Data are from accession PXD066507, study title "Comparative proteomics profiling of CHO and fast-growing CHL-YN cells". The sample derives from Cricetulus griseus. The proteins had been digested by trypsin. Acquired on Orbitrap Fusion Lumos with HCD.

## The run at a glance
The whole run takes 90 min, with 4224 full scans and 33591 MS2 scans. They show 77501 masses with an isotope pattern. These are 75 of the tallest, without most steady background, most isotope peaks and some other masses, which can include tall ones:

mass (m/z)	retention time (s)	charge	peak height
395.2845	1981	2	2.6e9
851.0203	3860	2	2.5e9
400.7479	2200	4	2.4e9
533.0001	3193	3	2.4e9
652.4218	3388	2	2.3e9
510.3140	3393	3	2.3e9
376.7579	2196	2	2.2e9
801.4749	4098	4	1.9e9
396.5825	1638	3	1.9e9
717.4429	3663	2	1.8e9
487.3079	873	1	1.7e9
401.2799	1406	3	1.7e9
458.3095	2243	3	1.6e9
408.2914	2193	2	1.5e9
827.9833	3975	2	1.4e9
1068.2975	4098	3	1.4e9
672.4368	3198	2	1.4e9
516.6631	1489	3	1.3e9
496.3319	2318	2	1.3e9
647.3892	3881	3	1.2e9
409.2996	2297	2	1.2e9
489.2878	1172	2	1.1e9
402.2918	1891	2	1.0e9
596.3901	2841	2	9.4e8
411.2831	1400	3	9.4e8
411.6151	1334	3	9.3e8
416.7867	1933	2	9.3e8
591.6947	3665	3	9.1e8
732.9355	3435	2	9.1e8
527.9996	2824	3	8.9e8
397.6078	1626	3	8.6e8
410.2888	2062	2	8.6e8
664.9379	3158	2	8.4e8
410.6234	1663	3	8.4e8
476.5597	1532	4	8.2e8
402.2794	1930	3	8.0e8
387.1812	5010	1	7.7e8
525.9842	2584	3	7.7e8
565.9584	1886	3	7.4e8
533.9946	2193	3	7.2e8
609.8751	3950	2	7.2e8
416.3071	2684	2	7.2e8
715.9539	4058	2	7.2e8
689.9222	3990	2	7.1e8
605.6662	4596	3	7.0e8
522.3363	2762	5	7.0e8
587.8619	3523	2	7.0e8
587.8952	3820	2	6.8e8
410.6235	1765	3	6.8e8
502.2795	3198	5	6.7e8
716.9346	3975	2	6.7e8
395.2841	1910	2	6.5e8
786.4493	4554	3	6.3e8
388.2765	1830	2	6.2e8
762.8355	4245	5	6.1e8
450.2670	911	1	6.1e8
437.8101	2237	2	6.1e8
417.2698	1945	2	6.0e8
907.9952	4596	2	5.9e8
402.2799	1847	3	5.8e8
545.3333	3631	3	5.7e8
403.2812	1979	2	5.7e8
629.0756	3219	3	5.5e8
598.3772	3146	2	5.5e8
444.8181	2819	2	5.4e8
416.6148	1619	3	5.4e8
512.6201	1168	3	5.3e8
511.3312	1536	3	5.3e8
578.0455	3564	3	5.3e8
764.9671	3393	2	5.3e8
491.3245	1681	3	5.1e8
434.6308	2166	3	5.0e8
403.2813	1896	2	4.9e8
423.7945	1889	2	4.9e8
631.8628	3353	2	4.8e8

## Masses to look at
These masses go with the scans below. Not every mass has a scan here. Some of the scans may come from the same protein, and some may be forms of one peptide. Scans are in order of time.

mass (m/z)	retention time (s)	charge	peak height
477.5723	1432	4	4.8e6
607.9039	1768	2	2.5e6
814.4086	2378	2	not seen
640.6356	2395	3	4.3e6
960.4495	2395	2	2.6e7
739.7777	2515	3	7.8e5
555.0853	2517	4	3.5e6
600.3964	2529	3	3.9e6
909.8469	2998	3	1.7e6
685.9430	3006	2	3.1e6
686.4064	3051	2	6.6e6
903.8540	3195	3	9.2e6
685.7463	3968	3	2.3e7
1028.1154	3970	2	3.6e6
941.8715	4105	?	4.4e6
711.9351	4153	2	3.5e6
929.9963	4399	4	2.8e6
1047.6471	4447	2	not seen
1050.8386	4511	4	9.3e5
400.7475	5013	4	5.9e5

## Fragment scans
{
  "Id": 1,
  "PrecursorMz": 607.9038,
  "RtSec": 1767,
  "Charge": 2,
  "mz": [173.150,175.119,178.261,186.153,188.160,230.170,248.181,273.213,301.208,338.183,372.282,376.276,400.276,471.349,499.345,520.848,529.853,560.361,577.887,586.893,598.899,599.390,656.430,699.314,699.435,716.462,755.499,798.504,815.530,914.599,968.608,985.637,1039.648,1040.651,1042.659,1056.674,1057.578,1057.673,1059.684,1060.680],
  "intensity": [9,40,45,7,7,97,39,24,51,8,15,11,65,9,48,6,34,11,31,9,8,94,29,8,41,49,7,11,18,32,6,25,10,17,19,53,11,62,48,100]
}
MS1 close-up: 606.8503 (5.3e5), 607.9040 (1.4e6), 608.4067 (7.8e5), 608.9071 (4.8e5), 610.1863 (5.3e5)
Sequence: (tmt)-AVVPSK(tmt)R [98%]
Labelled peaks:
mz,ion
175.119,y1
230.170,tag ion
273.213,a1
301.208,b1
372.282,a2
400.276,b2
471.349,a3
499.345,b3
520.848,b6++
598.899,p-H2O++
599.390,p-NH3++
699.435,y4-NH3
716.462,y4
798.504,y5-NH3
815.530,y5
914.599,y6

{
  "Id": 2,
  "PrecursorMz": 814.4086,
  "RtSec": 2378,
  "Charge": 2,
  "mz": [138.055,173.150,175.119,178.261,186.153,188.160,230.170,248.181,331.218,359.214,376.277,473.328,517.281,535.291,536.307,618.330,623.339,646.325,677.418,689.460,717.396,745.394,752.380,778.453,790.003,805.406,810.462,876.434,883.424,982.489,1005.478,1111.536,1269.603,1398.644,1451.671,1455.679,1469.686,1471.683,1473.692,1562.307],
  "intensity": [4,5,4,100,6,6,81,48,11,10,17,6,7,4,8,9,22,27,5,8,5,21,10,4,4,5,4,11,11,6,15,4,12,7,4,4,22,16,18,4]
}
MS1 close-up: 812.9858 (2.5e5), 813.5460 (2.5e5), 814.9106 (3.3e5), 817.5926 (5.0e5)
Sequence: (tmt)-EGTEVMESC(cam)K(tmt) [99%]
Labelled peaks:
mz,ion
230.170,tag ion
331.218,a1
359.214,b1
376.277,y1
517.281,b3
536.307,y2
618.330,a4
623.339,y3
646.325,b4
717.396,a5
745.394,b5
752.380,y4
805.406,p-H2O++
876.434,b6
883.424,y5
982.489,y6
1005.478,b7
1111.536,y7
1269.603,y9

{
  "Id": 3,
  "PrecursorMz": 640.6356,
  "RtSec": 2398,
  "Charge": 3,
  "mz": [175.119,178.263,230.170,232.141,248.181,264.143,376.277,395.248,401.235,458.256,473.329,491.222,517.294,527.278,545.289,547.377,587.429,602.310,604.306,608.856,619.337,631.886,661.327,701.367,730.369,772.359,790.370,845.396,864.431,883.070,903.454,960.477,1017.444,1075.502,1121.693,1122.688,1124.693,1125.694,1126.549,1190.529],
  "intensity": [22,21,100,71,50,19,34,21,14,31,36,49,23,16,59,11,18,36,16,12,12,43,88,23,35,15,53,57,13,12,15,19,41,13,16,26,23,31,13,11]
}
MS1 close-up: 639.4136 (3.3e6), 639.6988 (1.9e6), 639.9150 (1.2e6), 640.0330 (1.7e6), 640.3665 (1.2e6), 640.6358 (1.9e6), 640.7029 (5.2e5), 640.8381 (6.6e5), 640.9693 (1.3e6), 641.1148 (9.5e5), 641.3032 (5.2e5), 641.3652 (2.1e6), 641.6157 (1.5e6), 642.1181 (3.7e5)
Sequence: (tmt)-GGGGSGQDN(deam)GLEGLGSDGR [99%]
Labelled peaks:
mz,ion
175.119,y1
230.170,tag ion
232.141,y2
401.235,b3
458.256,b4
491.222,y5
517.294,a5
527.278,b5-H2O
545.289,b5
602.310,b6
604.306,y6
661.327,y7
730.369,b7
772.359,y8-H2O
790.370,y8
845.396,b8
903.454,y9
960.477,y10
1017.444,b10
1075.502,y11
1190.529,y12

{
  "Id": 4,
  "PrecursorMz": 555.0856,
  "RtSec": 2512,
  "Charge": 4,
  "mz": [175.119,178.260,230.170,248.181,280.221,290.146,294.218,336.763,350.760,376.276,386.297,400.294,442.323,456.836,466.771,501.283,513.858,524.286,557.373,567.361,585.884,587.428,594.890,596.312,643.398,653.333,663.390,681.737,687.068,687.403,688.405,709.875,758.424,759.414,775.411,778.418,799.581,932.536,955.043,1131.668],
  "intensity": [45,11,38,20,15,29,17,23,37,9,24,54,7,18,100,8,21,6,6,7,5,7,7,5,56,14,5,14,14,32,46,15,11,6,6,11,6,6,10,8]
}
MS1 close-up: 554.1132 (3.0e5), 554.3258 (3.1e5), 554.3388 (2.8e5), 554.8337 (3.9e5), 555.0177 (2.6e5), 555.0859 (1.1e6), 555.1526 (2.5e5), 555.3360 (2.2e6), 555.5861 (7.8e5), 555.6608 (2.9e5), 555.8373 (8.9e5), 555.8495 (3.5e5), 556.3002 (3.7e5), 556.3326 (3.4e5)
Sequence: (tmt)-K(tmt)LVINSGN(deam)GK(tmt)VEDR [99%]
Labelled peaks:
mz,ion
175.119,y1
230.170,tag ion
290.146,y2
294.218,b1++
350.760,b2++
400.294,b3++
456.836,b4++
466.771,y6++
513.858,b5++
524.286,y7++
557.373,b6++
567.361,b10+++
585.884,b7++
587.428,b1
596.312,y9++
643.398,b8++
653.333,y10++
663.390,b9-NH3++
681.737,b13+++
709.875,y11++
759.414,y12++
799.581,b3
932.536,y6

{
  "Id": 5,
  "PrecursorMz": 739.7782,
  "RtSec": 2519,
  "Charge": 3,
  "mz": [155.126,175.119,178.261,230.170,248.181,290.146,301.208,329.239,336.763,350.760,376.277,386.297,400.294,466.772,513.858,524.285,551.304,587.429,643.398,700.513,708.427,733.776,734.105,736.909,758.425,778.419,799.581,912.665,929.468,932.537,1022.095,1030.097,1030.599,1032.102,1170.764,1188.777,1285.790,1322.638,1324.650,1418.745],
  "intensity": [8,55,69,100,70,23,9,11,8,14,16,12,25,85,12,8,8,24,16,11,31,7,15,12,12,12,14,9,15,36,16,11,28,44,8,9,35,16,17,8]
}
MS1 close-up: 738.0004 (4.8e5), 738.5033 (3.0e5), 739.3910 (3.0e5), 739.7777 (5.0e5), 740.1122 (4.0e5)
The same neutral mass as scan 4, at another charge and at about the same time. Shared peaks include scan 4's b3++, b5++, b8++, y1, y2, y6, y6++ and y7++.
Sequence: (tmt)-K(tmt)LVINSGN(deam)GK(tmt)VEDR [99%]
Labelled peaks:
mz,ion
175.119,y1
230.170,tag ion
290.146,y2
350.760,b2++
400.294,b3++
466.772,y6++
513.858,b5++
524.285,y7++
587.429,b1
643.398,b8++
700.513,b2
733.776,p-H2O+++
734.105,p-NH3+++
799.581,b3
912.665,b4
932.537,y6
1170.764,b7
1285.790,b8
1418.745,y11

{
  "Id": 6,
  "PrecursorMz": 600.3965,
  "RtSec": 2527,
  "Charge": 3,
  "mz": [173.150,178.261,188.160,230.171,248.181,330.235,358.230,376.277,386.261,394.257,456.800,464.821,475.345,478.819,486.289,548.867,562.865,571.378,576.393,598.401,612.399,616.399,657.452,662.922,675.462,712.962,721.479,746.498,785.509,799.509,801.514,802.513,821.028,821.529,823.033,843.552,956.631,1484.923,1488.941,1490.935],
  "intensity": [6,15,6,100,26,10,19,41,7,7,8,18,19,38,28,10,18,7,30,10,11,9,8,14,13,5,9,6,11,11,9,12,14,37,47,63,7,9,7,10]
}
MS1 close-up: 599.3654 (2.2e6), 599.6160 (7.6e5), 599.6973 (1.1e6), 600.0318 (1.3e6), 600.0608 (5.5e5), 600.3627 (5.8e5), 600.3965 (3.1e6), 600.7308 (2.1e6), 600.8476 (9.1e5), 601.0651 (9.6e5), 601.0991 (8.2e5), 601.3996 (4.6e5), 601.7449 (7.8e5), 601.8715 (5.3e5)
Sequence: (tmt)-QQIK(tmt)PAVTVK(tmt) [99%]
Labelled peaks:
mz,ion
230.171,tag ion
330.235,a1
358.230,b1
376.277,y1
475.345,y2
478.819,b4++
486.289,b2
562.865,b6++
571.378,a3
576.393,y3
612.399,b7++
657.452,y8++
662.922,b8++
675.462,y4
712.962,y9-NH3++
721.479,y9++
746.498,y5
843.552,y6
956.631,b4

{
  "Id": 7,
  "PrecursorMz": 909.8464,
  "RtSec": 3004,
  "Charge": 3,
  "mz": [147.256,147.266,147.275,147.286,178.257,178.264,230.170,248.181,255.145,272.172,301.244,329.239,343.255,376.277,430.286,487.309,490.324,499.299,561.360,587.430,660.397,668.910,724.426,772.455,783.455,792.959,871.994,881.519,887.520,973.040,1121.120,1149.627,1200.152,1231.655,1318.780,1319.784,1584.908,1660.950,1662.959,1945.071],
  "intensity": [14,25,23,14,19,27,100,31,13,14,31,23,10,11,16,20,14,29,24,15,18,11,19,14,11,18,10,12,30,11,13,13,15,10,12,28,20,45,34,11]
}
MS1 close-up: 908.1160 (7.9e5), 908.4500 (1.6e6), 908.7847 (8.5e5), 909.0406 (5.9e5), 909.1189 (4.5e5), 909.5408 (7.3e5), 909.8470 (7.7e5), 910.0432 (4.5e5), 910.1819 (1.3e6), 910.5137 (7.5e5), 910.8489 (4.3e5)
Sequence: (tmt)-VTGPQATTGTPLVTMRPASQAGK(tmt) [90%]
Labelled peaks:
mz,ion
230.170,tag ion
301.244,a1
329.239,b1
376.277,y1
430.286,b2
487.309,b3
772.455,y6-H2O
783.455,b6
792.959,y13++
871.994,y15++
887.520,y7
973.040,y17++
1121.120,y20++
1149.627,y21++
1200.152,y22++
1584.908,y13
1945.071,y17

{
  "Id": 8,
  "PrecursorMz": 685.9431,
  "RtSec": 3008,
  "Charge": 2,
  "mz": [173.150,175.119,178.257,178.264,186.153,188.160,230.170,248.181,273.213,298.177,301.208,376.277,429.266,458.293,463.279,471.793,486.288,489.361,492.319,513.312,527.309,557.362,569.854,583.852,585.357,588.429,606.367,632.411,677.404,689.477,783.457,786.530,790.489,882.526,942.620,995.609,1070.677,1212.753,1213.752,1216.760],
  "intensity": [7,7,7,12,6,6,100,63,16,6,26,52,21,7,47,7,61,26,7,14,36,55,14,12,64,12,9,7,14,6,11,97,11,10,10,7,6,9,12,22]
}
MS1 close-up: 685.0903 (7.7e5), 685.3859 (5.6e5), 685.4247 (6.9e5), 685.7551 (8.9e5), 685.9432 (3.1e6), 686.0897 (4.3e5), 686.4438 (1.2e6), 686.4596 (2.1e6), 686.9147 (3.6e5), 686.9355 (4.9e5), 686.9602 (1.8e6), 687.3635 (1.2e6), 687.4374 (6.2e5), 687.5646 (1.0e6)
Sequence: (tmt)-AQGVPTVLK(tmt) [99%]
Labelled peaks:
mz,ion
230.170,tag ion
273.213,a1
298.177,int VPT
301.208,b1
376.277,y1
429.266,b2
458.293,a3
486.288,b3
489.361,y2
557.362,a4
585.357,b4
588.429,y3
689.477,y4
783.457,b6
786.530,y5
882.526,b7
942.620,y7
995.609,b8
1070.677,y8

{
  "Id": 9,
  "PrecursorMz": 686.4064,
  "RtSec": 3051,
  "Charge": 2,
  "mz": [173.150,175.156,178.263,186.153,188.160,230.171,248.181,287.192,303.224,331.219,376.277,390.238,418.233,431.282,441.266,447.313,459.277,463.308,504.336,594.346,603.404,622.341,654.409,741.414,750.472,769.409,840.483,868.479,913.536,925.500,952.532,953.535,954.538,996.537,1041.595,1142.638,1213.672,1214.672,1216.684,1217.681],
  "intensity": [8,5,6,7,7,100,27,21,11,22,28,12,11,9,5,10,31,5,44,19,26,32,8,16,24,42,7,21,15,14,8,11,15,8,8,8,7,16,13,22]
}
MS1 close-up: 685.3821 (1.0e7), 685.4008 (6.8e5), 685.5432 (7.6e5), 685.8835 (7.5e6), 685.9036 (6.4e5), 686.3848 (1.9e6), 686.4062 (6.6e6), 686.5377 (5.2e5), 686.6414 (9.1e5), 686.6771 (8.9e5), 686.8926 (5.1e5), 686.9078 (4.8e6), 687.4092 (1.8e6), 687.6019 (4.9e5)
Sequence: (tmt)-TQYFVGAK(tmt) [99%]
Labelled peaks:
mz,ion
230.171,tag ion
303.224,a1
331.219,b1
376.277,y1
431.282,a2
441.266,b2-H2O
447.313,y2
459.277,b2
504.336,y3
594.346,a3
603.404,y4
622.341,b3
741.414,a4
750.472,y5
769.409,b4
840.483,a5
868.479,b5
913.536,y6
925.500,b6
996.537,b7
1041.595,y7

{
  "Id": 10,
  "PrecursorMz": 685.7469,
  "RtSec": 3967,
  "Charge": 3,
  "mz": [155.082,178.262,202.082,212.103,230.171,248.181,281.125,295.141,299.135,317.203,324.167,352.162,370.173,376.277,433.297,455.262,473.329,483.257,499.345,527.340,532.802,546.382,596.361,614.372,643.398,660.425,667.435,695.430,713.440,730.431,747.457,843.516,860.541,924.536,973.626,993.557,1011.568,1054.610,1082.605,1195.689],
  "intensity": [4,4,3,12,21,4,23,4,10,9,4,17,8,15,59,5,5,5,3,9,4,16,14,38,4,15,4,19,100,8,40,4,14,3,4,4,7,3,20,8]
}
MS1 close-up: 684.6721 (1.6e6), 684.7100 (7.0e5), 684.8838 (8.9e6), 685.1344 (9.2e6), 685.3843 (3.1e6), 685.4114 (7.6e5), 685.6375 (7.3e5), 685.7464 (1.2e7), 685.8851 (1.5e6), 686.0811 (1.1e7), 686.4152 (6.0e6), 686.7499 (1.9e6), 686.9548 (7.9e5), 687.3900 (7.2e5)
Sequence: (tmt)-SPISVPGGSALISNLGK(tmt) [99%]
Labelled peaks:
mz,ion
155.082,int PG
202.082,int SN
212.103,int PGG
230.171,tag ion
299.135,int PGGS
317.203,b1
370.173,int PGGSA
376.277,y1
433.297,y2
483.257,int PGGSAL
499.345,a3
527.340,b3
546.382,y3
596.361,b4-H2O
614.372,b4
643.398,y4-NH3
660.425,y4
695.430,b5-H2O
713.440,b5
730.431,y5-NH3
747.457,y5
843.516,y6-NH3
860.541,y6
924.536,b8
973.626,y7
993.557,b9-H2O
1011.568,b9
1054.610,a10
1082.605,b10
1195.689,b11

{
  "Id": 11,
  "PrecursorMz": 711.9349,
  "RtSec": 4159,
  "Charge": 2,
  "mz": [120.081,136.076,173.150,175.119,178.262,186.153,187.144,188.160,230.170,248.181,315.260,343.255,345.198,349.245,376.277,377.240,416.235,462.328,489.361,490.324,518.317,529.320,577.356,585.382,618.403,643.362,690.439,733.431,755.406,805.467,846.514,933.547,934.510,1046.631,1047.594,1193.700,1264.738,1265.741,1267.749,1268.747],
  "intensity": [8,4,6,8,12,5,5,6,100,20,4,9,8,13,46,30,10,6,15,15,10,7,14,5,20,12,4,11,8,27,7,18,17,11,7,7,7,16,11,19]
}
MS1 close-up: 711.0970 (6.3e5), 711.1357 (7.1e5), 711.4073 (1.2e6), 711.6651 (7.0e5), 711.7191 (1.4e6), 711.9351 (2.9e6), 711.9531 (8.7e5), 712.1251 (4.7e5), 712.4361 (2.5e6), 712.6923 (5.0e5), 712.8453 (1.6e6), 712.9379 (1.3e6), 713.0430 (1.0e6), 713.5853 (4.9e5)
Sequence: (tmt)-FISLDELK(tmt) [99%]
Labelled peaks:
mz,ion
120.081,immonium F
230.170,tag ion
349.245,a1
376.277,y1
377.240,b1
462.328,a2
489.361,y2
490.324,b2
577.356,b3
618.403,y3
690.439,b4
733.431,y4
805.467,b5
846.514,y5
933.547,y6
934.510,b6
1046.631,y7
1047.594,b7

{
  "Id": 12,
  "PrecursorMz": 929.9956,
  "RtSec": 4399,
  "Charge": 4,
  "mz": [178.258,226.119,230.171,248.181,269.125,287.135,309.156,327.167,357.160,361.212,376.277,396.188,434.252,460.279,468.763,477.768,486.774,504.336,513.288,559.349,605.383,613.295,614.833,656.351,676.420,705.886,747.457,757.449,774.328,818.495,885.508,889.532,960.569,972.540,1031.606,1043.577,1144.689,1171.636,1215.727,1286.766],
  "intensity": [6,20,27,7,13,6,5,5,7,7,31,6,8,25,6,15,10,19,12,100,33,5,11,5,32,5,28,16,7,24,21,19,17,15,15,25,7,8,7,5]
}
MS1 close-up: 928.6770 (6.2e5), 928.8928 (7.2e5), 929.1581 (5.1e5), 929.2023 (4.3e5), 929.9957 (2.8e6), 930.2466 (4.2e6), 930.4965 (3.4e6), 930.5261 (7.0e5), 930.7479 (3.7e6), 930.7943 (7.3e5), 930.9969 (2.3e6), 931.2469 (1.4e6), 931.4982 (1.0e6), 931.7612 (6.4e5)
Sequence: (tmt)-MVVPTQSAQGTVIGSNPQMSGMAALAAAAAATQK(tmt) [99%]
Labelled peaks:
mz,ion
226.119,int PQ
230.171,tag ion
269.125,int QSA-H2O
287.135,int QSA
309.156,int PTQ-H2O
327.167,int PTQ
357.160,int PQM
361.212,b1
376.277,y1
460.279,b2
504.336,y2
559.349,b3
605.383,y3
613.295,int PTQSAQ
676.420,y4
747.457,y5
757.449,b5
818.495,y6
885.508,b6
889.532,y7
960.569,y8
972.540,b7
1031.606,y9
1043.577,b8
1144.689,y10
1171.636,b9
1215.727,y11
1286.766,y12

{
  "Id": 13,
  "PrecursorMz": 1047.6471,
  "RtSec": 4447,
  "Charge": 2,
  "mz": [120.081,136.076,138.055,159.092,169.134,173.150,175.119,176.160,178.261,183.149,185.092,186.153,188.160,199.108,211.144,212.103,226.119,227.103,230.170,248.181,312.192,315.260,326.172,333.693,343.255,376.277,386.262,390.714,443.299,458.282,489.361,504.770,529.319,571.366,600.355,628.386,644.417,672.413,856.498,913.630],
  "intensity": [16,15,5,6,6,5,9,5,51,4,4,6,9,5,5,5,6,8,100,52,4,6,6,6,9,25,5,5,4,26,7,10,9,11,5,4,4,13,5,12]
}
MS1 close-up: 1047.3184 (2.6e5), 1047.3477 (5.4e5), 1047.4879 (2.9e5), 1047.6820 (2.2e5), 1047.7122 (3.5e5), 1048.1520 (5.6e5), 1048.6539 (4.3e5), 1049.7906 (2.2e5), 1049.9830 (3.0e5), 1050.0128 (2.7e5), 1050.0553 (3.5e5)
Sequence: (tmt)-LDLTPSPEVPLTILK(tmt) [99%]
Labelled peaks:
mz,ion
230.170,tag ion
312.192,int LTP
315.260,a1
326.172,int PEV
343.255,b1
376.277,y1
458.282,b2
489.361,y2
571.366,b3
644.417,a4
672.413,b4
856.498,b6
913.630,y6

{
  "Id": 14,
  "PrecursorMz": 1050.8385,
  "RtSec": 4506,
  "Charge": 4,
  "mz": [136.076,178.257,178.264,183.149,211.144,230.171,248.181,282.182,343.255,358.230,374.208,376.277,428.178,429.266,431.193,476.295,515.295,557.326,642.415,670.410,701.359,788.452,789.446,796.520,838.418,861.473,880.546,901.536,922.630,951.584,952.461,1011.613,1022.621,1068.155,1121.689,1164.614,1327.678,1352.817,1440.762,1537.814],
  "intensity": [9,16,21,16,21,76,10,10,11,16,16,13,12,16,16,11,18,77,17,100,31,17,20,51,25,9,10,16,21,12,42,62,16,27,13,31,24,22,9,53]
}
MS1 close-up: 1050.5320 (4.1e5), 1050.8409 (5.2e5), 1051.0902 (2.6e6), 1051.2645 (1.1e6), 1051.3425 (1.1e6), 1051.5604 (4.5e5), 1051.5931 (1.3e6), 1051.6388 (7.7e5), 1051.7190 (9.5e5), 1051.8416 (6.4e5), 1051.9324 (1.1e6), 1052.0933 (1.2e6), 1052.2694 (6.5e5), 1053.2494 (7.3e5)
Sequence: (tmt)-QAQIPLAAVIK(tmt)PFADIPSNETPLYLVNHGESGPVR [99%]
Labelled peaks:
mz,ion
136.076,immonium Y
183.149,int IP-CO
211.144,int IP
230.171,tag ion
282.182,int PLA
358.230,b1
374.208,int PLY
428.178,int PSNE
429.266,b2
431.193,int PFAD
515.295,y5
557.326,b3
642.415,a4
670.410,b4
701.359,y7
796.520,b11++
838.418,y8
880.546,b6
951.584,b7
952.461,y9
1011.613,b15++
1022.621,b8
1068.155,b16++
1121.689,b9
1164.614,y11
1327.678,y12
1440.762,y13
1537.814,y14

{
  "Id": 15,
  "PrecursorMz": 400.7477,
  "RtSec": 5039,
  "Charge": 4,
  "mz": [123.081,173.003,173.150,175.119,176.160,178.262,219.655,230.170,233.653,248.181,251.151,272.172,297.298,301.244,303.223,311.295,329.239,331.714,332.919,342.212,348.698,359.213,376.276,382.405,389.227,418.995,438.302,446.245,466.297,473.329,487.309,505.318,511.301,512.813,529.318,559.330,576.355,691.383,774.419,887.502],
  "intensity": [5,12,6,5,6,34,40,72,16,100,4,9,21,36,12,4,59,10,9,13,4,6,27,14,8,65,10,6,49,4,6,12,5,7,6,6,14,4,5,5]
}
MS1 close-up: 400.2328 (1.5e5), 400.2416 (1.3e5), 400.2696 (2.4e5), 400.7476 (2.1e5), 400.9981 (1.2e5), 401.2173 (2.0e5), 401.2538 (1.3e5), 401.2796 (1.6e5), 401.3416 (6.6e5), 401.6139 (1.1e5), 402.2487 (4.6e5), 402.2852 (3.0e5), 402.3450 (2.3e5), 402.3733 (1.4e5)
Sequence: none found

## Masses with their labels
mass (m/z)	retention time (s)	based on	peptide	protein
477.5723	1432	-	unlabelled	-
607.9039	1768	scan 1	(tmt)-AVVPSK(tmt)R	Hnrnpc
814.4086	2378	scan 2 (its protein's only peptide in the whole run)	(tmt)-EGTEVMESC(cam)K(tmt)	Mettl16 (rests on one peptide)
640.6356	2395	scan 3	(tmt)-GGGGSGQDN(deam)GLEGLGSDGR	Snrnp70
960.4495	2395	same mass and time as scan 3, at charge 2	(tmt)-GGGGSGQDN(deam)GLEGLGSDGR	Snrnp70
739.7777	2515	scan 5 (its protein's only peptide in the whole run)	(tmt)-K(tmt)LVINSGN(deam)GK(tmt)VEDR	CD44 (rests on one peptide)
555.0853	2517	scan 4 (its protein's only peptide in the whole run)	(tmt)-K(tmt)LVINSGN(deam)GK(tmt)VEDR	CD44 (rests on one peptide)
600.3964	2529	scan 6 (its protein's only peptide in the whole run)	(tmt)-QQIK(tmt)PAVTVK(tmt)	Commd2 (rests on one peptide)
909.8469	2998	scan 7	(tmt)-VTGPQATTGTPLVTMRPASQAGK(tmt)	Host cell factor 1 (A0A061HY31)
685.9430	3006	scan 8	(tmt)-AQGVPTVLK(tmt)	Host cell factor 1 (A0A061HY31)
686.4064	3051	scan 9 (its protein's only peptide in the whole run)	(tmt)-TQYFVGAK(tmt)	Fuca1 (rests on one peptide)
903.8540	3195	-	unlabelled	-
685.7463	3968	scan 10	(tmt)-SPISVPGGSALISNLGK(tmt)	Host cell factor 1 (A0A061HY31)
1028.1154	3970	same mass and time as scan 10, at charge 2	(tmt)-SPISVPGGSALISNLGK(tmt)	Host cell factor 1 (A0A061HY31)
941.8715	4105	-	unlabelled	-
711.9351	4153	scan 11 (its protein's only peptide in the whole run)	(tmt)-FISLDELK(tmt)	Thyn1 (rests on one peptide)
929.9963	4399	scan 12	(tmt)-MVVPTQSAQGTVIGSNPQMSGMAALAAAAAATQK(tmt)	Host cell factor 1 (A0A061HY31)
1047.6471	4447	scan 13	(tmt)-LDLTPSPEVPLTILK(tmt)	Lgmn
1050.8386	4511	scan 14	(tmt)-QAQIPLAAVIK(tmt)PFADIPSNETPLYLVNHGESGPVR	Sec24d
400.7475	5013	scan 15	unlabelled	-

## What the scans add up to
- Scans 7, 8, 10 and 12: 4 peptides of Host cell factor 1 (H671_xg20129, A0A061HY31). These scans cover residues 480-511, 525-558 and 666-682 of its 2315 residues.